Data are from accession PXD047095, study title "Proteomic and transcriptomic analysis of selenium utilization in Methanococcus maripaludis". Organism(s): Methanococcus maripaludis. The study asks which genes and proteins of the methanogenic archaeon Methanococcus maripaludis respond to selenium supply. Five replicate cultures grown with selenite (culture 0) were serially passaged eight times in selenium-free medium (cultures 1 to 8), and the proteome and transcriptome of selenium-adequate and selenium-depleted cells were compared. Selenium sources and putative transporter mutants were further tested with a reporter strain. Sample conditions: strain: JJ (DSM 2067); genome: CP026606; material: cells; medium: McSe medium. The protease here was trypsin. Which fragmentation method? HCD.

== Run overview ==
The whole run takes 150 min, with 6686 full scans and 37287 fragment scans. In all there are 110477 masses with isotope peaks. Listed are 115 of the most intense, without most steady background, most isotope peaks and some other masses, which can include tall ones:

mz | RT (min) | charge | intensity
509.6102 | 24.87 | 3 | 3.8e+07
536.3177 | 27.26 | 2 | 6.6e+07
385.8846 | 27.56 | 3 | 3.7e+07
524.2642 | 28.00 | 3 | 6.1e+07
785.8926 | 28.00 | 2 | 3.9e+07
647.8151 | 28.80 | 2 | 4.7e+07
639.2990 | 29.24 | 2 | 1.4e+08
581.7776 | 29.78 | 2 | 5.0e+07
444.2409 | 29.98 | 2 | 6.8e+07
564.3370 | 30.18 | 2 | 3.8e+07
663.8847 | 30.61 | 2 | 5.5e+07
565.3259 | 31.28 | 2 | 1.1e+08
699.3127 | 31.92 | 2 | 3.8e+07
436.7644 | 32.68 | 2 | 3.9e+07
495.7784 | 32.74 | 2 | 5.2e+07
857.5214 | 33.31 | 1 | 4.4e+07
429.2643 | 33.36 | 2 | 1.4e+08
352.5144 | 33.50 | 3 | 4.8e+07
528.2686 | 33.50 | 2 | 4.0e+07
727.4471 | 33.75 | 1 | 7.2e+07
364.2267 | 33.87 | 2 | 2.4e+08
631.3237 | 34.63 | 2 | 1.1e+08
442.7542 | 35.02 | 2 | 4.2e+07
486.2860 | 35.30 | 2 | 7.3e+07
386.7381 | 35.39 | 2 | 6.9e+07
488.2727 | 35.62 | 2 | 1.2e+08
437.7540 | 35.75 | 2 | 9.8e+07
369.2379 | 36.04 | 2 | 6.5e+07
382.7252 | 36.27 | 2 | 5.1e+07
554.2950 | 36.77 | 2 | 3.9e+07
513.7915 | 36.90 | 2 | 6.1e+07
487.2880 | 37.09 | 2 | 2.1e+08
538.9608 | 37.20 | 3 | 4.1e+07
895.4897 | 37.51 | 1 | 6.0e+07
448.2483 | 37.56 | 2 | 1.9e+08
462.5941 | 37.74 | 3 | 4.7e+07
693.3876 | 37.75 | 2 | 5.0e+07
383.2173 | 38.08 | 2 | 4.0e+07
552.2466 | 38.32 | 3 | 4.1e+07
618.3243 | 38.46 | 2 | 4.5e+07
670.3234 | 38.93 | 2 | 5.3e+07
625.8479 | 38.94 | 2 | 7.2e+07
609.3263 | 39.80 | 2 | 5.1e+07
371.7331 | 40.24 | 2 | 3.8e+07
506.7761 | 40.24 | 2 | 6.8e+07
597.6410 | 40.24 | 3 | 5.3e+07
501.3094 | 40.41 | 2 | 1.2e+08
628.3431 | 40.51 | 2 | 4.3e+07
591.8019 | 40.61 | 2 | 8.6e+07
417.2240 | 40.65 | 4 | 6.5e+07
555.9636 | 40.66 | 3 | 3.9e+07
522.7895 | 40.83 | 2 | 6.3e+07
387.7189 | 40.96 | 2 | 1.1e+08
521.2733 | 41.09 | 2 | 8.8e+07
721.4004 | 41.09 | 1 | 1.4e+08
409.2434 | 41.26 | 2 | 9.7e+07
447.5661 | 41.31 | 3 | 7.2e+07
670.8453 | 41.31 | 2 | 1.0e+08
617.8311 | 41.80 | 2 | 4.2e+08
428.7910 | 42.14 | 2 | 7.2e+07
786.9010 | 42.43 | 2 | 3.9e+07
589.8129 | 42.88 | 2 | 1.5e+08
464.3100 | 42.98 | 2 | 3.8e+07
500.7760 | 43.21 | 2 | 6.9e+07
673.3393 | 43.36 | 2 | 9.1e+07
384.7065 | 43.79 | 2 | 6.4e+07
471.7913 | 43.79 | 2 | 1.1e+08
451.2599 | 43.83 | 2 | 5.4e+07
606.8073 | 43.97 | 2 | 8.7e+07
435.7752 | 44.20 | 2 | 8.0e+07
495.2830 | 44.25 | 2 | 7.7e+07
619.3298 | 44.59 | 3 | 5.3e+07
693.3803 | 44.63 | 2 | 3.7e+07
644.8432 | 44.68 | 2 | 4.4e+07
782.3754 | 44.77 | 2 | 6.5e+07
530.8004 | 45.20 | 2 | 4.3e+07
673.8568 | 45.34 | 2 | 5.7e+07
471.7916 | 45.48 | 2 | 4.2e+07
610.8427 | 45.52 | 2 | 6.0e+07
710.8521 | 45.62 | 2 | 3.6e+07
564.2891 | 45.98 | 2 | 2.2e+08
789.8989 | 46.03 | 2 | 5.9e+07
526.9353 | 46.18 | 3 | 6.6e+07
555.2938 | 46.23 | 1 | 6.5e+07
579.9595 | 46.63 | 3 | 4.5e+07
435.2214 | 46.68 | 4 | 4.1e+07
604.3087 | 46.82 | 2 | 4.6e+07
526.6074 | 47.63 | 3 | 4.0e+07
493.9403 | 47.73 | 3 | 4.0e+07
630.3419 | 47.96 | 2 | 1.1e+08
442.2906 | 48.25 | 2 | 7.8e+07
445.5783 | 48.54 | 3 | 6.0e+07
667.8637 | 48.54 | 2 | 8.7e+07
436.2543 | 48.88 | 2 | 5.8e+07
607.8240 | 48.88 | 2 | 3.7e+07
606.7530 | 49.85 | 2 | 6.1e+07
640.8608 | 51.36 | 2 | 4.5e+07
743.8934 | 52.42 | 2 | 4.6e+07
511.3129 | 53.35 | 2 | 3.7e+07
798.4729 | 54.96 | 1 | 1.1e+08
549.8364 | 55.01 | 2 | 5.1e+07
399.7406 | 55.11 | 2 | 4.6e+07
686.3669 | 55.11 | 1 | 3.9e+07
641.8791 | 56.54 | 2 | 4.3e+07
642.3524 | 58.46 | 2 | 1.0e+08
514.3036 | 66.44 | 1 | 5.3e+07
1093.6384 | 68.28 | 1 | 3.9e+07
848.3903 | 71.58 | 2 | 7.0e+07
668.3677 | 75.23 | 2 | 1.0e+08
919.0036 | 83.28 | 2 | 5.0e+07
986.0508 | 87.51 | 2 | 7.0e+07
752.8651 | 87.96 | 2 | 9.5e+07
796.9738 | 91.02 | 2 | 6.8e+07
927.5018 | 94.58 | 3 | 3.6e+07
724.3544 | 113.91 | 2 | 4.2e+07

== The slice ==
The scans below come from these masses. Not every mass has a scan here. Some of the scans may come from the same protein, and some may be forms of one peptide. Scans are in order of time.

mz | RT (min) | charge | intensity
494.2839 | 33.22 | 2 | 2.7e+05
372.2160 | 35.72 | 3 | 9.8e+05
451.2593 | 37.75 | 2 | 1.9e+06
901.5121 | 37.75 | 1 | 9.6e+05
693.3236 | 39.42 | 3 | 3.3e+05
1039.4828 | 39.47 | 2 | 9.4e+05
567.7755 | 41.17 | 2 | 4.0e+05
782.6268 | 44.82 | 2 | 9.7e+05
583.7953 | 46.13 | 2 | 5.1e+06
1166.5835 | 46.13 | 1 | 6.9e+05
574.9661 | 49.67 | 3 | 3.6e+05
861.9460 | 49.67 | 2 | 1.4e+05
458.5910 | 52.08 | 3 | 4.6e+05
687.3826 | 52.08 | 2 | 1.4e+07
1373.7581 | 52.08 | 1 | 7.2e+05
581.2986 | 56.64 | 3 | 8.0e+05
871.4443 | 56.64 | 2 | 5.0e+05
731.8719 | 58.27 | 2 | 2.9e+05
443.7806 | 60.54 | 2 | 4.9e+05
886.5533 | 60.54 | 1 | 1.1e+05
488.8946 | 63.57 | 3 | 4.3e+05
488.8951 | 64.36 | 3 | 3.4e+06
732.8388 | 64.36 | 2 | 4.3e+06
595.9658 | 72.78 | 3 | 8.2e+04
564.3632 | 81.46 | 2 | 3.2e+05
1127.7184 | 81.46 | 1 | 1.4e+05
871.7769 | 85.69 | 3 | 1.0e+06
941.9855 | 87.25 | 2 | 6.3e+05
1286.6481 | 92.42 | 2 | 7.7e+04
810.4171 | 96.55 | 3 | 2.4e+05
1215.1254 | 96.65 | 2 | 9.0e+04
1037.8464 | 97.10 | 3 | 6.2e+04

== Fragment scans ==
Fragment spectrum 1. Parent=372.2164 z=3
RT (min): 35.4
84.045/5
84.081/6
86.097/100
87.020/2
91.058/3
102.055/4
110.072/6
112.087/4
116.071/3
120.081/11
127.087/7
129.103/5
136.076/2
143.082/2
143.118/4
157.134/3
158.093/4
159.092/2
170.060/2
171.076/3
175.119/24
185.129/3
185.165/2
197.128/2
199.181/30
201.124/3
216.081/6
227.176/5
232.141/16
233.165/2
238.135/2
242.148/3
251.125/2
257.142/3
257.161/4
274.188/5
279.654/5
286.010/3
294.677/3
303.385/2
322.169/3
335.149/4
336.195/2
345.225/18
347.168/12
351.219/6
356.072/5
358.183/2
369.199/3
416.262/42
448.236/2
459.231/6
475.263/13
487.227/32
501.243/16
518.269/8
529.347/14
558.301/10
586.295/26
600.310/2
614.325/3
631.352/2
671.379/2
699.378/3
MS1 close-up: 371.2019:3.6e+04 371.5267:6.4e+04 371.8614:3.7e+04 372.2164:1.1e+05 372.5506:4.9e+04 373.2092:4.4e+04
Proposed peptides:
1. GRGSEVLAAVR: 99%
Source protein: GTPase Obg (obg_2, A0A2L1CBQ4)
Peak labels: 84.045 is imm(E-H2O), 86.097 is imm(L/I), 102.055 is imm(E), 112.087 is imm(R-NH3), 143.082 is AA internal, 157.134 is LA-CO internal, 158.093 is y1-NH3+, 175.119 is y1+, 185.129 is LA internal, 242.148 is AAV internal, 257.161 is y2-NH3+, 274.188 is y2+, 345.225 is y3+, 358.183 is b4+, 416.262 is y4+, 459.231 is a5+, 487.227 is b5+, 529.347 is y5+, 558.301 is a6+, 586.295 is b6+, 699.378 is b7+

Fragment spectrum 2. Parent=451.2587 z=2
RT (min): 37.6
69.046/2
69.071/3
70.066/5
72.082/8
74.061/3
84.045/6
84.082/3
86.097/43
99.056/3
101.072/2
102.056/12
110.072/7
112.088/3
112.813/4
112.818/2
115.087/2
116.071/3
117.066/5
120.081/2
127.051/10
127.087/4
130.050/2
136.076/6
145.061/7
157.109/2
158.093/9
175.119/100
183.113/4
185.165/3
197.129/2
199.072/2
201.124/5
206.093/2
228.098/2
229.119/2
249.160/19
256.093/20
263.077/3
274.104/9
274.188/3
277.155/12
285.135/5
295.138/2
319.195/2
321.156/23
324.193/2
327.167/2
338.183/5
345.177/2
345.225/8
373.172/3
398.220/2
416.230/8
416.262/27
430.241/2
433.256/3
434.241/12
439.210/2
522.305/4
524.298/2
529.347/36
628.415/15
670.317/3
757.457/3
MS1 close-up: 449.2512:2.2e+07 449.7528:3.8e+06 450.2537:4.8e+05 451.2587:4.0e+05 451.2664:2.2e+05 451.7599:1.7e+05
Relative to scan 1, the neutral mass is about 213.12 Da lighter. Recurring here: scan 1's y1+, y2+, y3+, y4+ and y5+. Shifted by that mass: that scan's b4+ to 145.061 (b2+ here), b5+ to 274.104 (b3+ here), b6+ to 373.172 (b4+ here).
Proposed peptides:
1. GSEVLAAVR: 99%
Source protein: GTPase Obg (obg_2, A0A2L1CBQ4)
Peak labels: 72.082 is imm(V), 84.045 is imm(E-H2O), 86.097 is imm(L/I), 102.056 is imm(E), 112.088 is imm(R-NH3), 117.066 is a2+, 127.051 is b2-H2O+, 145.061 is b2+, 157.109 is y1-H2O+, 158.093 is y1-NH3+, 175.119 is y1+, 201.124 is EV-CO internal, 229.119 is EV internal, 256.093 is b3-H2O+, 274.104 is b3+, 274.188 is y2+, 345.177 is a4+, 345.225 is y3+, 373.172 is b4+, 416.262 is y4+, 529.347 is y5+, 628.415 is y6+, 757.457 is y7+

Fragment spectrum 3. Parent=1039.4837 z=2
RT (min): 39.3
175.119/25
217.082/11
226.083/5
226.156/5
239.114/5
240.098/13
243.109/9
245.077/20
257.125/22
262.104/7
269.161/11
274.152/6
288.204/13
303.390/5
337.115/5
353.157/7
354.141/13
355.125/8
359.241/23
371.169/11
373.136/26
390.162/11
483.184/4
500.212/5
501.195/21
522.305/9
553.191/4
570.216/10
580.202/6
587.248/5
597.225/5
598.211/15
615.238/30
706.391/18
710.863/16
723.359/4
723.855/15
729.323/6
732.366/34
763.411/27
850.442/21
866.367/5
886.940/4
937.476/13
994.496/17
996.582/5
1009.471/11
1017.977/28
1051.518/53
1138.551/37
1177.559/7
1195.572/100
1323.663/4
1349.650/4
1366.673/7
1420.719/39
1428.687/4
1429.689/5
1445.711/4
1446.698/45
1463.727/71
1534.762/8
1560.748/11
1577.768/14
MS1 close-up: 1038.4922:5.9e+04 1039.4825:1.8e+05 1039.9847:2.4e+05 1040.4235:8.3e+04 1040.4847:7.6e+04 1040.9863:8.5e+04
Proposed peptides:
1. DEQQNPK[Carbamyl]GSGGSSGPSYAIR: 90%
Source protein: GTPase Obg (obg_2, A0A2L1CBQ4)
Peak labels: 175.119 is y1+, 217.082 is a2+, 243.109 is QN internal, 245.077 is b2+, 257.125 is QQ internal, 269.161 is PK[Carbamyl] internal, 288.204 is y2+, 355.125 is b3-H2O+, 359.241 is y3+, 371.169 is QQN internal, 373.136 is b3+, 483.184 is b4-H2O+, 500.212 is EQQN internal, 501.195 is b4+, 522.305 is y4+, 597.225 is b5-H2O+, 598.211 is b5-NH3+, 615.238 is b5+, 706.391 is y6+, 723.359 is y15-H2O++, 723.855 is y15-NH3++, 732.366 is y15++, 763.411 is y7+, 850.442 is y8+, 866.367 is b7-NH3+, 937.476 is y9+, 994.496 is y10+, 1051.518 is y11+, 1138.551 is y12+, 1177.559 is y13-H2O+, 1195.572 is y13+, 1349.650 is y14-NH3+, 1366.673 is y14+, 1445.711 is y15-H2O+, 1446.698 is y15-NH3+, 1463.727 is y15+, 1560.748 is y16-NH3+, 1577.768 is y16+

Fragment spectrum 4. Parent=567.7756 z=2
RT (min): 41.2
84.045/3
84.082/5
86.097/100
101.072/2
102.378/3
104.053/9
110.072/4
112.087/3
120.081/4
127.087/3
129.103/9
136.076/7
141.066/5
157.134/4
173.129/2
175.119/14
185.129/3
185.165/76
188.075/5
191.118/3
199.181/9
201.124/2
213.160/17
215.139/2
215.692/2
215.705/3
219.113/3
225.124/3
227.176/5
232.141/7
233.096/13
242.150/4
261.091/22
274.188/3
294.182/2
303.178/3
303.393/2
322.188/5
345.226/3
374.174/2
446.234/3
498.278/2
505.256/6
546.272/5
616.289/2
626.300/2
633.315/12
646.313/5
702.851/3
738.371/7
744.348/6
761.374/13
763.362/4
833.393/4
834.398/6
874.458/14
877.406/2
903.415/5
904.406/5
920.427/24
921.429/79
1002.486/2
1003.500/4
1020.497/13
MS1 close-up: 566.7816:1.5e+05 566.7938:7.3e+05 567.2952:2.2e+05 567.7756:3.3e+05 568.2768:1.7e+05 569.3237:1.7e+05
Proposed peptides:
1. MEIQQC[Carbamidomethyl]IGR: 99%
Source protein: ATP-dependent DNA helicase Hel308 (hel308, A0A8T4H350)
Peak labels: 84.045 is imm(E-H2O), 86.097 is imm(L/I), 101.072 is imm(Q), 104.053 is imm(M), 112.087 is imm(R-NH3), 175.119 is y1+, 232.141 is y2+, 233.096 is a2+, 261.091 is b2+, 345.226 is y3+, 374.174 is b3+, 505.256 is y4+, 616.289 is y5-NH3+, 633.315 is y5+, 744.348 is y6-NH3+, 761.374 is y6+, 874.458 is y7+, 903.415 is b7+, 1003.500 is y8+

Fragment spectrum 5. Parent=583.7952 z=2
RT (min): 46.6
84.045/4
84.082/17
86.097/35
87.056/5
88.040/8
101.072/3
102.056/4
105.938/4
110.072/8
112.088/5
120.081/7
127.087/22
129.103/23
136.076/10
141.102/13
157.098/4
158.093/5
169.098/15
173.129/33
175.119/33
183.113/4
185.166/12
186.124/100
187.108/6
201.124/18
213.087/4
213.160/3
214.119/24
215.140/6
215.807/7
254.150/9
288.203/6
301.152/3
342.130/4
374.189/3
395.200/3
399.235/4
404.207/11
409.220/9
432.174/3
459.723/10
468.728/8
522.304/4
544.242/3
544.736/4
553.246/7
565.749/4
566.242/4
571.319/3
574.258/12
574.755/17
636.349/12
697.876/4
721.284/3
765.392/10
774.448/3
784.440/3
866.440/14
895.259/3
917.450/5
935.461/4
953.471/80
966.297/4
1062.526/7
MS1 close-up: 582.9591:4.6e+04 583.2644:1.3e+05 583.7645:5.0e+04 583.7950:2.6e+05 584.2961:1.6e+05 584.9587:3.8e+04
Proposed peptides:
1. NVSTENISFR: 99%
Source protein: Uracil phosphoribosyltransferase (upp, Q6LZE9)
Peak labels: 84.045 is imm(E-H2O), 86.097 is imm(L/I), 87.056 is a1+, 102.056 is imm(E), 112.088 is imm(R-NH3), 120.081 is imm(F), 158.093 is y1-NH3+, 169.098 is VS-H2O internal, 173.129 is IS-CO internal, 175.119 is y1+, 183.113 is IS-H2O internal, 186.124 is a2+, 187.108 is VS internal, 201.124 is IS internal, 214.119 is b2+, 301.152 is b3+, 409.220 is y3+, 432.174 is STEN internal, 468.728 is y8-NH3++, 522.304 is y4+, 636.349 is y5+, 765.392 is y6+, 866.440 is y7+, 935.461 is y8-H2O+, 953.471 is y8+

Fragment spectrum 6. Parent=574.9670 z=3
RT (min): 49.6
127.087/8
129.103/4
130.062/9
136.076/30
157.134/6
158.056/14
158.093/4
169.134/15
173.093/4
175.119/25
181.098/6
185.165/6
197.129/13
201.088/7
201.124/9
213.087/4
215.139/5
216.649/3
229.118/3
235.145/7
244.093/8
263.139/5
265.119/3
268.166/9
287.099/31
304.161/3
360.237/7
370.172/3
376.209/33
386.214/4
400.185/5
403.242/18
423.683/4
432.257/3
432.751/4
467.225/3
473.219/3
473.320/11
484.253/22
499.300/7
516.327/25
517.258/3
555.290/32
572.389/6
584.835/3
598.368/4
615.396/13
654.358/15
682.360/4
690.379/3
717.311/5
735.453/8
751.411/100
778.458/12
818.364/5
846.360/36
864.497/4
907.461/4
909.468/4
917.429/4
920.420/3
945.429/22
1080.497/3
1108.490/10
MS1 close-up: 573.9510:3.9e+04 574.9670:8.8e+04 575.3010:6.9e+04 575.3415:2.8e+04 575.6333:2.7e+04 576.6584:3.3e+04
Proposed peptides:
1. ASRDESAEVYVIGK[Carbamyl]R: 90%
Source protein: Ribosomal RNA large subunit methyltransferase E (rlmE, Q6LZL8)
Peak labels: 136.076 is imm(Y), 158.093 is b3++, 175.119 is y1+, 386.214 is y3-NH3+, 403.242 is y3+, 423.683 is b8++, 473.219 is b9++, 499.300 is y4-NH3+, 516.327 is y4+, 598.368 is y5-NH3+, 615.396 is y5+, 717.311 is b7+, 778.458 is y6+, 818.364 is a8+, 846.360 is b8+, 917.429 is a9+, 945.429 is b9+, 1080.497 is a10+, 1108.490 is b10+

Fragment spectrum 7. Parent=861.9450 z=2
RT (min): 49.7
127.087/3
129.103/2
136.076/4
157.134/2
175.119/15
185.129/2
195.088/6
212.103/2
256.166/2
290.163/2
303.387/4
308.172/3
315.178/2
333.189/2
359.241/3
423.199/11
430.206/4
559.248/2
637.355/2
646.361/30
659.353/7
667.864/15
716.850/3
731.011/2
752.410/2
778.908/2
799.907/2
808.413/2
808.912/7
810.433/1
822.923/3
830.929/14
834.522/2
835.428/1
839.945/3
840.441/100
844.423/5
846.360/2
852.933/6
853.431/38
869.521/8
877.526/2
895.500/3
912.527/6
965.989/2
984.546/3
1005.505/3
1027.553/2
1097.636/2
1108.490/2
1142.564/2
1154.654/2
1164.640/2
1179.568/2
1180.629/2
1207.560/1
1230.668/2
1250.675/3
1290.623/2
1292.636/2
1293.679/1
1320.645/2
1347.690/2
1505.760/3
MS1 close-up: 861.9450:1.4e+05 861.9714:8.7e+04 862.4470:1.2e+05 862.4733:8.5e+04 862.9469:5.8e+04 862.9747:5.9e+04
The same neutral mass as scan 6, in a different charge state and at about the same time. Recurring here: that scan's b8+, b10+ and y1+.
Proposed peptides:
1. ASRDESAEVYVIGK[Carbamyl]R: 75%
2. something else: 25%
Source protein: Ribosomal RNA large subunit methyltransferase E (rlmE, Q6LZL8), if the peptide is right
Peak labels: 136.076 is imm(Y), 175.119 is y1+, 315.178 is b3+, 430.206 is b4+, 559.248 is b5+, 846.360 is b8+, 852.933 is precursor-H2O++, 853.431 is precursor-NH3++, 877.526 is y7+, 1108.490 is b10+, 1164.640 is y10+, 1179.568 is a11+, 1207.560 is b11+, 1293.679 is y11+, 1320.645 is b12+

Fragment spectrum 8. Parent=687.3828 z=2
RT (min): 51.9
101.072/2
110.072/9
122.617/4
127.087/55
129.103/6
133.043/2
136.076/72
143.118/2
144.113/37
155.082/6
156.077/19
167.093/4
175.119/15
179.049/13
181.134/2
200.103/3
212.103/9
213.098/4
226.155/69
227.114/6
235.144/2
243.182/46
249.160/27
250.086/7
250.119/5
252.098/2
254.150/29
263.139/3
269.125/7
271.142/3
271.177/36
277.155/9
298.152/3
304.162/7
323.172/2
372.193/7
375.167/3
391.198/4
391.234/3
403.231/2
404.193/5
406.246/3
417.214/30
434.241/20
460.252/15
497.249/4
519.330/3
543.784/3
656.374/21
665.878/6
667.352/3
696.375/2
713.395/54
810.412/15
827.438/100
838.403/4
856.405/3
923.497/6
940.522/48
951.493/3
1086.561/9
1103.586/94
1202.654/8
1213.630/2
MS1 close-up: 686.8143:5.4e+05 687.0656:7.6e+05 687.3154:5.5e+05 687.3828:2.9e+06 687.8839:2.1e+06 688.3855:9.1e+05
Proposed peptides:
1. K[Carbamyl]VYINGPVGVER: 90%
Source protein: Small ribosomal subunit protein eS19 (rps19e, A0A2L1CAD7)
Peak labels: 127.087 is GP-CO internal, 136.076 is imm(Y), 144.113 is a1+, 155.082 is GP internal, 175.119 is y1+, 235.144 is VY-CO internal, 243.182 is a2+, 249.160 is YI-CO internal, 254.150 is b2-NH3+, 263.139 is VY internal, 269.125 is NGP internal, 271.177 is b2+, 277.155 is YI internal, 304.162 is y2+, 391.198 is YIN internal, 403.231 is y3+, 406.246 is a3+, 417.214 is b3-NH3+, 434.241 is b3+, 460.252 is y4+, 543.784 is y10-NH3++, 656.374 is y6+, 696.375 is y7-NH3+, 713.395 is y7+, 810.412 is y8-NH3+, 827.438 is y8+, 923.497 is y9-NH3+, 940.522 is y9+, 1086.561 is y10-NH3+, 1103.586 is y10+, 1202.654 is y11+

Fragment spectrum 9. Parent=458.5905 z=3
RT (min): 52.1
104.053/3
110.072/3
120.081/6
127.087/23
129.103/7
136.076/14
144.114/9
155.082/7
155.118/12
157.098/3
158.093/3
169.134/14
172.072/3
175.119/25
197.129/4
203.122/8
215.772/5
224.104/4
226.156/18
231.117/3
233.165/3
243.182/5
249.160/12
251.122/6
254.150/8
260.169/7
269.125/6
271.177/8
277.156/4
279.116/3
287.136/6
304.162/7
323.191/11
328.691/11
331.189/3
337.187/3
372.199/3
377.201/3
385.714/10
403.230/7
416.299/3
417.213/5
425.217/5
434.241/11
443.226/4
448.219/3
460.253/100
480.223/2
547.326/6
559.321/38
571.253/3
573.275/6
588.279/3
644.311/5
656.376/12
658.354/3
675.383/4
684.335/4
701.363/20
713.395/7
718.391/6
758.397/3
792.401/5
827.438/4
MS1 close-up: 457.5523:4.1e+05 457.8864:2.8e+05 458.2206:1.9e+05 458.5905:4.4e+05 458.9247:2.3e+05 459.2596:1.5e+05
Same neutral mass as scan 8, at another charge and at about the same time. A modification may sit on another residue here, which would move the fragments between the two sites. Recurring here: scan 8's b3+, y1+, y2+, y3+, y4+, y6+, y7+ and y8+.
Proposed peptides:
1. [Carbamyl]-KVYINGPVGVER: 60%
2. K[Carbamyl]VYINGPVGVER: 25%
The doubt is over which residue is modified.
Source protein: Small ribosomal subunit protein eS19 (rps19e, A0A2L1CAD7)
Peak labels, taking the likeliest candidate: 127.087 is b2-H2O++, 129.103 is VG-CO internal, 136.076 is imm(Y), 144.114 is a1+, 155.082 is GP internal, 157.098 is VG internal, 158.093 is y1-NH3+, 169.134 is PV-CO internal, 172.072 is NG internal, 175.119 is y1+, 197.129 is PV internal, 243.182 is a2+, 249.160 is YI-CO internal, 254.150 is b2-NH3+, 269.125 is NGP internal, 271.177 is b2+, 277.156 is YI internal, 287.136 is y2-NH3+, 304.162 is y2+, 328.691 is y6++, 331.189 is b5++, 403.230 is y3+, 417.213 is b3-NH3+, 434.241 is b3+, 443.226 is y4-NH3+, 448.219 is YING internal, 460.253 is y4+, 547.326 is b4+, 559.321 is y5+, 656.376 is y6+, 701.363 is b6-NH3+, 713.395 is y7+, 718.391 is b6+, 827.438 is y8+

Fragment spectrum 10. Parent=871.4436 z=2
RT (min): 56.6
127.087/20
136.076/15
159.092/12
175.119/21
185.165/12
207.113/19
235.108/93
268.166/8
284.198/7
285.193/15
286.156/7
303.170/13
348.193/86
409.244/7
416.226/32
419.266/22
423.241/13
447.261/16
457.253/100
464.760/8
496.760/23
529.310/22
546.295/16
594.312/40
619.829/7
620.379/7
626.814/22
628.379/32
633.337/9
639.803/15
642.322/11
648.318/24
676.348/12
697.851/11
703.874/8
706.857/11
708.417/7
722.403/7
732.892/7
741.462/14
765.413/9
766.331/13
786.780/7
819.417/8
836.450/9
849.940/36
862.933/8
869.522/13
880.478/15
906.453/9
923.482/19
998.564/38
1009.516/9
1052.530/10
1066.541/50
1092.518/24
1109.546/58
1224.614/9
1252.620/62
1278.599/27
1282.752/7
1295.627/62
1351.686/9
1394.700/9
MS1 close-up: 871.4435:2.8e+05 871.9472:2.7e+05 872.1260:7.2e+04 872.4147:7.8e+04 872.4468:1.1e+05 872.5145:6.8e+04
Proposed peptides:
1. YALVWGESAK[Carbamyl]HPGQR: 90%
Source protein: GTPase Obg (obg_2, A0A2L1CBQ4)
Peak labels: 136.076 is imm(Y), 159.092 is imm(W), 175.119 is y1+, 207.113 is a2+, 235.108 is b2+, 284.198 is ALV internal, 286.156 is VW internal, 348.193 is b3+, 419.266 is a4+, 447.261 is b4+, 457.253 is y4+, 594.312 is y5+, 633.337 is b5+, 639.803 is y11-NH3++, 648.318 is y11++, 697.851 is y12++, 765.413 is y6+, 836.450 is y7+, 862.933 is precursor-NH3++, 923.482 is y8+, 1052.530 is y9+, 1092.518 is y10-NH3+, 1109.546 is y10+, 1278.599 is y11-NH3+, 1295.627 is y11+, 1394.700 is y12+

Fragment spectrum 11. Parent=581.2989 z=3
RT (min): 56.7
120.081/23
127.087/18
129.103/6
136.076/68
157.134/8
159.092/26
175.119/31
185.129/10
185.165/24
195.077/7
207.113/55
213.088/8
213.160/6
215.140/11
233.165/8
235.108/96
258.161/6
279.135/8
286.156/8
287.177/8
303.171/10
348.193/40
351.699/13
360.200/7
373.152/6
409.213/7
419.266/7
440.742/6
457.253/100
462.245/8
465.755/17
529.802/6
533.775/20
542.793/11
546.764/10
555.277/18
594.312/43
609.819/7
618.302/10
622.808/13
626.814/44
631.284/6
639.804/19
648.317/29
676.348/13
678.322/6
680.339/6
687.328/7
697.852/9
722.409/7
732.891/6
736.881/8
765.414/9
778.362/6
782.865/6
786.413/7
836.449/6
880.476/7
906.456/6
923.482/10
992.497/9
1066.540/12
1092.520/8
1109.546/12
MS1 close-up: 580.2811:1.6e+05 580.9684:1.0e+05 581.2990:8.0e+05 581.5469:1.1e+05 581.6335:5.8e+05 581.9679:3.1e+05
The same neutral mass as scan 10, in a different charge state and at about the same time. Shared peaks include scan 10's y4+, y5+, y6+, y7+, y8+, y10+, y11++ and y12++.
Proposed peptides:
1. YALVWGESAK[Carbamyl]HPGQR: 90%
Source protein: GTPase Obg (obg_2, A0A2L1CBQ4)
Peak labels: 136.076 is imm(Y), 157.134 is AL-CO internal, 159.092 is imm(W), 175.119 is y1+, 185.129 is AL internal, 185.165 is LV-CO internal, 207.113 is a2+, 213.160 is LV internal, 235.108 is b2+, 258.161 is VW-CO internal, 286.156 is VW internal, 348.193 is b3+, 360.200 is y3+, 373.152 is WGE internal, 457.253 is y4+, 462.245 is y8++, 546.764 is y10-NH3++, 555.277 is y10++, 594.312 is y5+, 639.804 is y11-NH3++, 648.317 is y11++, 697.852 is y12++, 765.414 is y6+, 836.449 is y7+, 906.456 is y8-NH3+, 923.482 is y8+, 1092.520 is y10-NH3+, 1109.546 is y10+

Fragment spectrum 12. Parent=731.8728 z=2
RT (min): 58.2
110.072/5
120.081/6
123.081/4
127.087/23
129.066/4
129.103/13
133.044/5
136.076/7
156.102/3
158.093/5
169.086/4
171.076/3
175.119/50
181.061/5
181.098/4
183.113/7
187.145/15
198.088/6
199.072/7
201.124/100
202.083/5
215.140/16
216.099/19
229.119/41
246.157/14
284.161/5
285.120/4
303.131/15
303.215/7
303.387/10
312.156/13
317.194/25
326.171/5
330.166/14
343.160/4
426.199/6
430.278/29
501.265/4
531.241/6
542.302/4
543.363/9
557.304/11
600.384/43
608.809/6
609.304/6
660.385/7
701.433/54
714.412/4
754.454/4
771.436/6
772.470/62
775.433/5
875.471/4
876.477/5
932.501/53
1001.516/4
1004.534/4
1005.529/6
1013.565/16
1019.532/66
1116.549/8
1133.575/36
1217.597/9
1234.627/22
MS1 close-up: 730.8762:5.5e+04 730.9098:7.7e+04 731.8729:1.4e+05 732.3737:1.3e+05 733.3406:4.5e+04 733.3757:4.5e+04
Proposed peptides:
1. DITNSC[Carbamidomethyl]ATGILAAR: 99%
Source protein: Dihydrolipoamide dehydrogenase (HNP96_000342, A0A2L1CCR9)
Peak labels: 133.044 is imm(C(cam)), 158.093 is y1-NH3+, 175.119 is y1+, 187.145 is IT-CO internal, 198.088 is TN-H2O internal, 201.124 is a2+, 202.083 is NS internal, 215.140 is IT internal, 216.099 is TN internal, 229.119 is b2+, 246.157 is y2+, 285.120 is TNS-H2O internal, 303.131 is TNS internal, 312.156 is b3-H2O+, 317.194 is y3+, 330.166 is b3+, 426.199 is b4-H2O+, 430.278 is y4+, 501.265 is y10-H2O++, 531.241 is b5+, 543.363 is y5+, 600.384 is y6+, 608.809 is y12-H2O++, 609.304 is y12-NH3++, 701.433 is y7+, 754.454 is y8-H2O+, 772.470 is y8+, 932.501 is y9+, 1001.516 is y10-H2O+, 1019.532 is y10+, 1116.549 is y11-NH3+, 1133.575 is y11+, 1217.597 is b12+, 1234.627 is y12+

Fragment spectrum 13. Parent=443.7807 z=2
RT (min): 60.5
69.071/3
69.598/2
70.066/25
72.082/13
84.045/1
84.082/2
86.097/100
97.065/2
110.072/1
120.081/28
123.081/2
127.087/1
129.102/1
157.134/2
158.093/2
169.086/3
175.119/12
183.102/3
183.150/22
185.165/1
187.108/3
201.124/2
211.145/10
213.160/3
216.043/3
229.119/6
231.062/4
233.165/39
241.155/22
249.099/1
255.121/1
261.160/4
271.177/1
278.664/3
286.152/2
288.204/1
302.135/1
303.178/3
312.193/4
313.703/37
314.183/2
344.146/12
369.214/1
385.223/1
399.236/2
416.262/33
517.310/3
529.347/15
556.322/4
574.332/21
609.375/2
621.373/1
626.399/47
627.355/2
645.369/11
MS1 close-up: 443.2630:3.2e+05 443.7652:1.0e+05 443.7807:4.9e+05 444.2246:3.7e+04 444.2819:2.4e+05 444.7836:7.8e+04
Proposed peptides:
1. FIPIIQR: 95%
Source protein: Dihydrolipoamide dehydrogenase (HNP96_000342, A0A2L1CCR9)
Peak labels: 70.066 is imm(P), 84.045 is imm(Q-NH3), 86.097 is imm(L/I), 120.081 is imm(F), 158.093 is y1-NH3+, 175.119 is y1+, 183.150 is IP-CO internal, 211.145 is IP internal, 233.165 is a2+, 261.160 is b2+, 286.152 is y2-NH3+, 303.178 is y2+, 313.703 is y5++, 399.236 is y3-NH3+, 416.262 is y3+, 529.347 is y4+, 609.375 is y5-NH3+, 626.399 is y5+

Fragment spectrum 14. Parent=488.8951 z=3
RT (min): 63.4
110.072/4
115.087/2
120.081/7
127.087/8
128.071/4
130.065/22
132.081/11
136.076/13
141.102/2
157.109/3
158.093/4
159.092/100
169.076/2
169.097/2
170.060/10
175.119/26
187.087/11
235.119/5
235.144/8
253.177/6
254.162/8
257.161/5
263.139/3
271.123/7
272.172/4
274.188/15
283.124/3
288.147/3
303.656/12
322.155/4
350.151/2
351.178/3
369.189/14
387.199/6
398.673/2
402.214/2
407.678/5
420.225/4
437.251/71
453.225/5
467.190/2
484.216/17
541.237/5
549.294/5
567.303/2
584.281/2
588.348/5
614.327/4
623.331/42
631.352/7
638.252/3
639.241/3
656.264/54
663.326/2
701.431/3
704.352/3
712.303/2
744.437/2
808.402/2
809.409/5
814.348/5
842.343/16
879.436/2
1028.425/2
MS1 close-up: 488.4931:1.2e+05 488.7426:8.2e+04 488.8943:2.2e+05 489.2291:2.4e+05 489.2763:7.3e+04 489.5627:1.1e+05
Proposed peptides:
1. RPDDGDWWYVR: 99%
Source protein: Small ribosomal subunit protein eS19 (rps19e, A0A2L1CAD7)
Peak labels: 136.076 is imm(Y), 157.109 is y1-H2O+, 158.093 is y1-NH3+, 159.092 is imm(W), 175.119 is y1+, 235.144 is YV-CO internal, 254.162 is b2+, 257.161 is y2-NH3+, 263.139 is YV internal, 271.123 is b5++, 274.188 is y2+, 303.656 is y4-NH3++, 322.155 is WY-CO internal, 350.151 is WY internal, 351.178 is b3-H2O+, 369.189 is b3+, 420.225 is y3-NH3+, 437.251 is y3+, 467.190 is b4-NH3+, 484.216 is b4+, 541.237 is b5+, 623.331 is y4+, 638.252 is b6-H2O+, 639.241 is b6-NH3+, 656.264 is b6+, 809.409 is y5+, 814.348 is a7+, 842.343 is b7+, 1028.425 is b8+

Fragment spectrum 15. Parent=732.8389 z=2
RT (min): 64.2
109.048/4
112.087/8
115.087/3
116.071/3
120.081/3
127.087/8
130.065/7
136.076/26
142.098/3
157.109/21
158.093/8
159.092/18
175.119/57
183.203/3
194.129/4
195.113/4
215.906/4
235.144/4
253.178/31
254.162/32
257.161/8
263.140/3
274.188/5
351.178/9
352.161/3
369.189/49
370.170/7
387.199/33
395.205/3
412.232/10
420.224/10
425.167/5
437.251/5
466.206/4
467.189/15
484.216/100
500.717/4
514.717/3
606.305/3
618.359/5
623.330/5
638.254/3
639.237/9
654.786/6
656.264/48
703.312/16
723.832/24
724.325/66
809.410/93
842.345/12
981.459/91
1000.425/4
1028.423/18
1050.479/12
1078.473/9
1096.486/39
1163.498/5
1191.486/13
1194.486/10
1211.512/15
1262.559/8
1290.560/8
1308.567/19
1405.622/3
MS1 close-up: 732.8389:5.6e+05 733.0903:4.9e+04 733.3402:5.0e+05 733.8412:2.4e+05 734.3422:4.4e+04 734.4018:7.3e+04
The same neutral mass as scan 14, at another charge. Shared peaks include scan 14's b6+, b7+, b8+, y1+, y2+, y3+, y4+ and y5+.
Proposed peptides:
1. RPDDGDWWYVR: 99%
Source protein: Small ribosomal subunit protein eS19 (rps19e, A0A2L1CAD7)
Peak labels: 112.087 is imm(R-NH3), 136.076 is imm(Y), 157.109 is y1-H2O+, 158.093 is y1-NH3+, 159.092 is imm(W), 175.119 is y1+, 235.144 is YV-CO internal, 254.162 is b2+, 257.161 is y2-NH3+, 263.140 is YV internal, 274.188 is y2+, 351.178 is b3-H2O+, 352.161 is b3-NH3+, 369.189 is b3+, 420.224 is y3-NH3+, 437.251 is y3+, 466.206 is b4-H2O+, 467.189 is b4-NH3+, 484.216 is b4+, 514.717 is b8++, 606.305 is y4-NH3+, 623.330 is y4+, 638.254 is b6-H2O+, 639.237 is b6-NH3+, 654.786 is y10++, 656.264 is b6+, 723.832 is precursor-H2O++, 724.325 is precursor-NH3++, 809.410 is y5+, 842.345 is b7+, 981.459 is y7+, 1000.425 is a8+, 1028.423 is b8+, 1078.473 is y8-H2O+, 1096.486 is y8+, 1163.498 is a9+, 1191.486 is b9+, 1194.486 is y9-NH3+, 1211.512 is y9+, 1262.559 is a10+, 1290.560 is b10+, 1308.567 is y10+

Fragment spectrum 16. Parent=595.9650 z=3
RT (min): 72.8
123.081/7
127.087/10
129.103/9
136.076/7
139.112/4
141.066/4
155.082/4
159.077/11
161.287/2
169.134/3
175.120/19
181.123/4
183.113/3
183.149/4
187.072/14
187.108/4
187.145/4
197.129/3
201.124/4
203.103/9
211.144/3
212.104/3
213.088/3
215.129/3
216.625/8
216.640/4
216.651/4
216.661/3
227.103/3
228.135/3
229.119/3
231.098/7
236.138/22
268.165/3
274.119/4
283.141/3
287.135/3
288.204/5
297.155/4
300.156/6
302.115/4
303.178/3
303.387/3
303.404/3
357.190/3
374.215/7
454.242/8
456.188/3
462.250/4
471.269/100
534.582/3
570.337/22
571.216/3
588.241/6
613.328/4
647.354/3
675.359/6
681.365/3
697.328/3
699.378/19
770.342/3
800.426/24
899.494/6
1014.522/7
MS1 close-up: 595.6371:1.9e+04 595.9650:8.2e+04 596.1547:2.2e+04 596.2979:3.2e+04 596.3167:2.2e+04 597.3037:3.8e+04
Proposed peptides: no reliable match

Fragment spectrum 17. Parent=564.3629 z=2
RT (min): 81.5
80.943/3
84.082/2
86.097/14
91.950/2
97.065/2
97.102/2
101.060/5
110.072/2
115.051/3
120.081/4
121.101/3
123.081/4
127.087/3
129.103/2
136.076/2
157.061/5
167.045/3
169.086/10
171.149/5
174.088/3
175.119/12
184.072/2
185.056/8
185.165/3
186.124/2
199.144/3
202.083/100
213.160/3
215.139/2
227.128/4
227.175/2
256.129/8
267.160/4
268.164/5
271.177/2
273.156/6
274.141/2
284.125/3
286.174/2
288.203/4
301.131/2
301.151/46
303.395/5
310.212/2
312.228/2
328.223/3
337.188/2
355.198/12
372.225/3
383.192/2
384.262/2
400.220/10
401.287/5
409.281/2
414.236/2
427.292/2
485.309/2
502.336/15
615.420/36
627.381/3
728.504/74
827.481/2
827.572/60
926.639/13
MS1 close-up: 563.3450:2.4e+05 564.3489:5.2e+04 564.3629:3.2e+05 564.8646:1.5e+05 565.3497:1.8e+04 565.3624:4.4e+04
Proposed peptides:
1. SNVVIITILR: 99%
Source protein: Uracil phosphoribosyltransferase (upp, Q6LZE9)
Peak labels: 86.097 is imm(L/I), 171.149 is VV-CO internal, 174.088 is a2+, 175.119 is y1+, 184.072 is b2-H2O+, 185.056 is b2-NH3+, 185.165 is VI-CO internal, 199.144 is VV internal, 202.083 is b2+, 213.160 is VI internal, 215.139 is IT internal, 227.175 is II internal, 271.177 is y2-NH3+, 273.156 is a3+, 284.125 is b3-NH3+, 288.203 is y2+, 301.151 is b3+, 310.212 is IIT-H2O internal, 312.228 is VVI internal, 328.223 is IIT internal, 372.225 is a4+, 383.192 is b4-NH3+, 384.262 is y3-NH3+, 400.220 is b4+, 401.287 is y3+, 427.292 is VIIT internal, 485.309 is y4-NH3+, 502.336 is y4+, 615.420 is y5+, 728.504 is y6+, 827.572 is y7+, 926.639 is y8+

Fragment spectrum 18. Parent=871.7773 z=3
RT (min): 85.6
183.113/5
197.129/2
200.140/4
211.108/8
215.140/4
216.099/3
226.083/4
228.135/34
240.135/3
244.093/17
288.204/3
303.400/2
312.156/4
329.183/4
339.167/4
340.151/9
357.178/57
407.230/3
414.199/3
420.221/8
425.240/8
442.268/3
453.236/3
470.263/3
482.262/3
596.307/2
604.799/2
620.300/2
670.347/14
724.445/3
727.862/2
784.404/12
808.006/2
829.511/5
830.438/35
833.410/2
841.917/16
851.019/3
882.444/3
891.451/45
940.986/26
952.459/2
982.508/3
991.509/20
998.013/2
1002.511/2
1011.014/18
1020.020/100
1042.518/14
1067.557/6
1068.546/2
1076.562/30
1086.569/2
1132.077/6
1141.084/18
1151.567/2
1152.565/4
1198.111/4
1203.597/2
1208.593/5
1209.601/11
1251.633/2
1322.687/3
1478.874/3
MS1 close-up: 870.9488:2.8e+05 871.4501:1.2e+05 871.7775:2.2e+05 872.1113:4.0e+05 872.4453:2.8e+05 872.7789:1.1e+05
Proposed peptides: no reliable match

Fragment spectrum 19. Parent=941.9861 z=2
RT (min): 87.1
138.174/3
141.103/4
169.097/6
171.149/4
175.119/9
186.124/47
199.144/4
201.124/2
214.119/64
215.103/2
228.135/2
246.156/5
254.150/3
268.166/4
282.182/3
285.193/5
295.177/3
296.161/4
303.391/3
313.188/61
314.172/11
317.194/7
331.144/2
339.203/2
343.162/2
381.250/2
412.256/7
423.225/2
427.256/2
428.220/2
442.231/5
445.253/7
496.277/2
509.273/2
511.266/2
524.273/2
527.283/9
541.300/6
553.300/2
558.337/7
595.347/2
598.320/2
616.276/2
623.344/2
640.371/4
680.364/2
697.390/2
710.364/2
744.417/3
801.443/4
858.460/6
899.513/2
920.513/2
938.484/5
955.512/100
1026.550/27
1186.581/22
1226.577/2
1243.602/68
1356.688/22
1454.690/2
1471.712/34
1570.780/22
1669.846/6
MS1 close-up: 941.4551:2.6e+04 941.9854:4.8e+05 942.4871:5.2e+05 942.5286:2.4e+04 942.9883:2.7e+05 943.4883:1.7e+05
Proposed peptides:
1. NVVVDLGC[Carbamidomethyl]APGGWLQAAR: 99%
Source protein: Ribosomal RNA large subunit methyltransferase E (rlmE, Q6LZL8)
Peak labels: 141.103 is AP-CO internal, 169.097 is AP internal, 171.149 is VV-CO internal, 175.119 is y1+, 186.124 is a2+, 199.144 is VV internal, 214.119 is b2+, 215.103 is VD internal, 246.156 is y2+, 285.193 is a3+, 295.177 is b3-H2O+, 296.161 is b3-NH3+, 313.188 is b3+, 314.172 is VVD internal, 317.194 is y3+, 331.144 is LGC[Carbamidomethyl] internal, 412.256 is b4+, 427.256 is VVDL internal, 445.253 is y4+, 509.273 is b5-H2O+, 511.266 is PGGWL internal, 527.283 is b5+, 558.337 is y5+, 623.344 is b6-NH3+, 640.371 is b6+, 680.364 is b7-NH3+, 697.390 is b7+, 744.417 is y6+, 801.443 is y7+, 858.460 is y8+, 938.484 is y9-NH3+, 955.512 is y9+, 1026.550 is y10+, 1186.581 is y11+, 1226.577 is y12-NH3+, 1243.602 is y12+, 1356.688 is y13+, 1454.690 is y14-NH3+, 1471.712 is y14+, 1570.780 is y15+, 1669.846 is y16+

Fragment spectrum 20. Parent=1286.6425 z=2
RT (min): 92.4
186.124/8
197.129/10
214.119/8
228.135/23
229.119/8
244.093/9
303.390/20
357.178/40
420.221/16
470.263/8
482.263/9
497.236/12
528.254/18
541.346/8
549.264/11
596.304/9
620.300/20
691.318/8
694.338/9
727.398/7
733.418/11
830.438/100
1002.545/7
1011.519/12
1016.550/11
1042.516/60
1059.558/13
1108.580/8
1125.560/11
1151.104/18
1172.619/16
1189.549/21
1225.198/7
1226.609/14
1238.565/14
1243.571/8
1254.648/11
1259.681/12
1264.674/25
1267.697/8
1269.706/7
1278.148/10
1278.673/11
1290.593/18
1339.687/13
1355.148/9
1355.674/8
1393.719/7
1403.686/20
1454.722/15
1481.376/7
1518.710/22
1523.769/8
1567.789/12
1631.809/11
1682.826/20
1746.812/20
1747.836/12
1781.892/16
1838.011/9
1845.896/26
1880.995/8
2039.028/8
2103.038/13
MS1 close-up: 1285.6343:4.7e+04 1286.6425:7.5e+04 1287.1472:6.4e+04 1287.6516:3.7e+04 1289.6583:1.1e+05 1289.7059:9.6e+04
Proposed peptides:
1. INEIGTVVDLDLTM[Oxidation]PDPIAESSAR: 99%
Source protein: Threonine dehydratase (MMJJ_11280, A0A2L1CAY7)
Peak labels: 228.135 is b2+, 229.119 is DL internal, 244.093 is NE internal, 357.178 is b3+, 420.221 is y4+, 470.263 is b4+, 549.264 is y5+, 620.300 is y6+, 727.398 is b7+, 830.438 is y8+, 1042.516 is y10+, 1125.560 is y11-CH4SO+, 1189.549 is y11+, 1226.609 is y12-CH4SO+, 1254.648 is precursor-CH4SO++, 1264.674 is b12-H2O+, 1290.593 is y12+, 1339.687 is y13-CH4SO+, 1403.686 is y13+, 1454.722 is y14-CH4SO+, 1518.710 is y14+, 1567.789 is y15-CH4SO+, 1631.809 is y15+, 1682.826 is y16-CH4SO+, 1746.812 is y16+, 1781.892 is y17-CH4SO+, 1845.896 is y17+, 2039.028 is y20-CH4SO+, 2103.038 is y20+

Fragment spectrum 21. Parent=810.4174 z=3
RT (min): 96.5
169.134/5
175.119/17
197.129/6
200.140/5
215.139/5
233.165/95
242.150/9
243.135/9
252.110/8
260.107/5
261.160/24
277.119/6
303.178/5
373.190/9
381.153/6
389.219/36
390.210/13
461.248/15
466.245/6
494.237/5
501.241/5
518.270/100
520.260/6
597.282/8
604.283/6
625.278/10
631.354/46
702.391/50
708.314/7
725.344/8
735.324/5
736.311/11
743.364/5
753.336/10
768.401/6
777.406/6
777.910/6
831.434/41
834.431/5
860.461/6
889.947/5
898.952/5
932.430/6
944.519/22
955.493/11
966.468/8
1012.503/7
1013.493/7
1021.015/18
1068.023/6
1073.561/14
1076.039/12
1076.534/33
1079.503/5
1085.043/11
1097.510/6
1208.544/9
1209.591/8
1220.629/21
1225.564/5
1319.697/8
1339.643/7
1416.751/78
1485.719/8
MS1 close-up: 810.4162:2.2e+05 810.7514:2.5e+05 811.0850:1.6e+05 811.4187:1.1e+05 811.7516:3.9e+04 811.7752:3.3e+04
Proposed peptides:
1. FIQMLENHPVFELEALGASQR: 99%
Source protein: Aspartate-semialdehyde dehydrogenase (asd, A0A8T4H7Z8)
Peak labels: 169.134 is PV-CO internal, 175.119 is y1+, 197.129 is PV internal, 215.139 is LE-CO internal, 233.165 is a2+, 242.150 is IQ internal, 243.135 is LE internal, 252.110 is NH internal, 260.107 is QM internal, 261.160 is b2+, 277.119 is FE internal, 303.178 is y2+, 373.190 is IQM internal, 381.153 is ENH internal, 389.219 is b3+, 390.210 is y3+, 461.248 is y4+, 494.237 is LENH internal, 501.241 is y5-NH3+, 518.270 is y5+, 520.260 is b4+, 631.354 is y6+, 702.391 is y7+, 743.364 is b12++, 768.401 is y14-H2O++, 777.406 is y14++, 777.910 is y14++ isotope, 831.434 is y8+, 834.431 is y15++, 889.947 is y16-H2O++, 898.952 is y16++, 944.519 is y9+, 955.493 is y17++, 1012.503 is y18-NH3++, 1013.493 is b8+, 1021.015 is y18++, 1073.561 is y10+, 1076.039 is y19-H2O++, 1076.534 is y19-NH3++, 1085.043 is y19++, 1220.629 is y11+, 1319.697 is y12+, 1339.643 is b11-NH3+, 1416.751 is y13+, 1485.719 is b12+

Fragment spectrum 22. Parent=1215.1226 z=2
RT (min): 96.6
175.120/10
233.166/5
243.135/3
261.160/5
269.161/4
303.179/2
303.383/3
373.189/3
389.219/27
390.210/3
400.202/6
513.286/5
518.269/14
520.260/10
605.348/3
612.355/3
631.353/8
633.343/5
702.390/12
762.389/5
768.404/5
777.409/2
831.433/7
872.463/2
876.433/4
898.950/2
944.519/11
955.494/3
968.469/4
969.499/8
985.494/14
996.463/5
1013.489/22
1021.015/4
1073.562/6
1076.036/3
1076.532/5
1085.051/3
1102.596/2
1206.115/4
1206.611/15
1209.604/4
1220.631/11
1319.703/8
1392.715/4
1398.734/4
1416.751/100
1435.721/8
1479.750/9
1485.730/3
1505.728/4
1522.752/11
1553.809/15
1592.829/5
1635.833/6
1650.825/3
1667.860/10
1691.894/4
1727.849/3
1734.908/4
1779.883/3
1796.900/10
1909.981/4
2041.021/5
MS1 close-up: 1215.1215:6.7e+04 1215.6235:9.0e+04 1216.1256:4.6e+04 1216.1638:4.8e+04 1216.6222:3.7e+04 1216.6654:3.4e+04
The same neutral mass as scan 21, in a different charge state and at about the same time. Recurring here: that scan's y11+, y12+, y13+, y14++, y16++, y17++, y18++ and y19++.
Proposed peptides:
1. FIQMLENHPVFELEALGASQR: 99%
Source protein: Aspartate-semialdehyde dehydrogenase (asd, A0A8T4H7Z8)
Peak labels: 175.120 is y1+, 233.166 is a2+, 243.135 is LE internal, 261.160 is b2+, 303.179 is y2+, 373.189 is IQM internal, 389.219 is b3+, 390.210 is y3+, 518.269 is y5+, 520.260 is b4+, 605.348 is a5+, 631.353 is y6+, 633.343 is b5+, 702.390 is y7+, 762.389 is b6+, 768.404 is y14-H2O++, 777.409 is y14++, 831.433 is y8+, 876.433 is b7+, 898.950 is y16++, 944.519 is y9+, 955.494 is y17++, 985.494 is a8+, 996.463 is b8-NH3+, 1013.489 is b8+, 1021.015 is y18++, 1073.562 is y10+, 1076.036 is y19-H2O++, 1076.532 is y19-NH3++, 1085.051 is y19++, 1206.115 is precursor-H2O++, 1206.611 is precursor-NH3++, 1209.604 is b10+, 1220.631 is y11+, 1319.703 is y12+, 1398.734 is y13-H2O+, 1416.751 is y13+, 1485.730 is b12+, 1553.809 is y14+, 1650.825 is y15-NH3+, 1667.860 is y15+, 1727.849 is b14+, 1779.883 is y16-NH3+, 1796.900 is y16+, 1909.981 is y17+, 2041.021 is y18+

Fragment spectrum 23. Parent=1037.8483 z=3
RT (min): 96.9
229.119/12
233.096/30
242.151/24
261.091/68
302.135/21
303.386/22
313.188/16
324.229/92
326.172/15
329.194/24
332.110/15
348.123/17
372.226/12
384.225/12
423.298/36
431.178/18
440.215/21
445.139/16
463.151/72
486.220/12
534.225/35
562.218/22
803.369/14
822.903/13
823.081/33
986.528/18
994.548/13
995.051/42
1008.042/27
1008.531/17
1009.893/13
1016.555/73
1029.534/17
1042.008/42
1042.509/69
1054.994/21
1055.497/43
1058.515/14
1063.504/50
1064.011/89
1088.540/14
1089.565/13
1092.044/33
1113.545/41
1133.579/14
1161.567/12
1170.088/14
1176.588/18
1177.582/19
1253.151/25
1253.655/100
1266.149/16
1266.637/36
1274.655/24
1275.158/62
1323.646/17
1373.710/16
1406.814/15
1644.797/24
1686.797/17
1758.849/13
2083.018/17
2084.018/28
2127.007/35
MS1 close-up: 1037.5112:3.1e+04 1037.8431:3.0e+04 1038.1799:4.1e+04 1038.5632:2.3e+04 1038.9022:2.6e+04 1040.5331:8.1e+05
Proposed peptides:
1. MESDVPLIVPEVNPEHFGM[Oxidation]LEVQKSNR with an M+1 precursor: 90%
Source protein: Aspartate-semialdehyde dehydrogenase (asd, A0A8T4H7Z8)
Peak labels: 233.096 is a2+, 261.091 is b2+, 302.135 is SDV internal, 324.229 is PLI internal, 326.172 is VPE internal, 332.110 is ESD internal, 348.123 is b3+, 423.298 is VPLI internal, 431.178 is ESDV internal, 440.215 is PEVN internal, 445.139 is b4-H2O+, 463.151 is b4+, 562.218 is b5+, 1054.994 is y18-H2O++, 1055.497 is y18-NH3++, 1064.011 is y18++, 1113.545 is y19++, 1161.567 is y20-NH3++, 1170.088 is y20++, 1177.582 is y10+, 1266.149 is y22-H2O++, 1266.637 is y22-NH3++, 1275.158 is y22++, 1373.710 is y24-NH3++, 2127.007 is y18+

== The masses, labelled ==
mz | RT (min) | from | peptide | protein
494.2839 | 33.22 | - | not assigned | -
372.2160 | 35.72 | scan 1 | GRGSEVLAAVR | GTPase Obg (A0A2L1CBQ4)
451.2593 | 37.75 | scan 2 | GSEVLAAVR | GTPase Obg (A0A2L1CBQ4)
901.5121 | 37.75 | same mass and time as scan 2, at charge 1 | GSEVLAAVR | GTPase Obg (A0A2L1CBQ4)
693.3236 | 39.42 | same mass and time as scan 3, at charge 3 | DEQQNPK[Carbamyl]GSGGSSGPSYAIR | GTPase Obg (A0A2L1CBQ4)
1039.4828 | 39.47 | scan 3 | DEQQNPK[Carbamyl]GSGGSSGPSYAIR | GTPase Obg (A0A2L1CBQ4)
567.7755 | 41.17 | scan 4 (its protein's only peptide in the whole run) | MEIQQC[Carbamidomethyl]IGR | hel308 (rests on one peptide)
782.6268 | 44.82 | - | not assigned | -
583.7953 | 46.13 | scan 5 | NVSTENISFR | upp
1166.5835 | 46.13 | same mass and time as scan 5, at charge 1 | NVSTENISFR | upp
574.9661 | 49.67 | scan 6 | ASRDESAEVYVIGK[Carbamyl]R | rlmE
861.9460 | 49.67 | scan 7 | ASRDESAEVYVIGK[Carbamyl]R (uncertain) | rlmE, if the peptide is right
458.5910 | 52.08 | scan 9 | [Carbamyl]-KVYINGPVGVER (site uncertain) | rps19e
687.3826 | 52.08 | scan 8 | K[Carbamyl]VYINGPVGVER | rps19e
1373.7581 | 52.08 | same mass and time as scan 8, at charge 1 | K[Carbamyl]VYINGPVGVER | rps19e
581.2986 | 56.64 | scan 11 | YALVWGESAK[Carbamyl]HPGQR | GTPase Obg (A0A2L1CBQ4)
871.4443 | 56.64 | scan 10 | YALVWGESAK[Carbamyl]HPGQR | GTPase Obg (A0A2L1CBQ4)
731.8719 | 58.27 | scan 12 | DITNSC[Carbamidomethyl]ATGILAAR | Dihydrolipoamide dehydrogenase (A0A2L1CCR9)
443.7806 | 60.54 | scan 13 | FIPIIQR | Dihydrolipoamide dehydrogenase (A0A2L1CCR9)
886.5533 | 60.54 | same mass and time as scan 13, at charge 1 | FIPIIQR | Dihydrolipoamide dehydrogenase (A0A2L1CCR9)
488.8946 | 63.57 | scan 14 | RPDDGDWWYVR | rps19e
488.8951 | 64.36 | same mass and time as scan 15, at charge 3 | RPDDGDWWYVR | rps19e
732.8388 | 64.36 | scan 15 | RPDDGDWWYVR | rps19e
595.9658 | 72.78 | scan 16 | not assigned | -
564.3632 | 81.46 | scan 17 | SNVVIITILR | upp
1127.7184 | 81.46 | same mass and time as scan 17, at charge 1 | SNVVIITILR | upp
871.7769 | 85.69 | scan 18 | not assigned | -
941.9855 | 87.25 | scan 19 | NVVVDLGC[Carbamidomethyl]APGGWLQAAR | rlmE
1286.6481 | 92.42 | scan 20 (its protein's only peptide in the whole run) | INEIGTVVDLDLTM[Oxidation]PDPIAESSAR | Threonine dehydratase (A0A2L1CAY7) (rests on one peptide)
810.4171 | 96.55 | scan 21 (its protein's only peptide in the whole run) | FIQMLENHPVFELEALGASQR | asd (rests on one peptide)
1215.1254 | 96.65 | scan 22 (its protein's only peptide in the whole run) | FIQMLENHPVFELEALGASQR | asd (rests on one peptide)
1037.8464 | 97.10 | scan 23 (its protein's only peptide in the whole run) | MESDVPLIVPEVNPEHFGM[Oxidation]LEVQKSNR with an M+1 precursor | asd (rests on one peptide)

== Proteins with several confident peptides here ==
- Scans 1, 2, 3, 10 and 11: 4 peptides of GTPase Obg (obg_2, A0A2L1CBQ4). These scans cover residues 44-63, 133-143 and 339-353 of its 374 residues.
- Scans 5 and 17: 2 peptides of Uracil phosphoribosyltransferase (upp, Q6LZE9). These scans cover residues 28-37 and 78-87 of its 231 residues.
- Scans 6 and 19: 2 peptides of Ribosomal RNA large subunit methyltransferase E (rlmE, Q6LZL8). These scans cover residues 48-65 and 188-202 of its 258 residues. Scan 7 may belong here too.
- Scans 8, 9, 14 and 15: 2 peptides of Small ribosomal subunit protein eS19 (rps19e, A0A2L1CAD7). These scans cover residues 43-53 and 60-71 of its 141 residues.
- Scans 12 and 13: 2 peptides of Dihydrolipoamide dehydrogenase (HNP96_000342, A0A2L1CCR9). These scans cover residues 141-147 and 443-456 of its 483 residues.
- Scans 21, 22 and 23: 2 peptides of Aspartate-semialdehyde dehydrogenase (asd, A0A8T4H7Z8). These scans cover residues 18-38 and 113-139 of its 348 residues.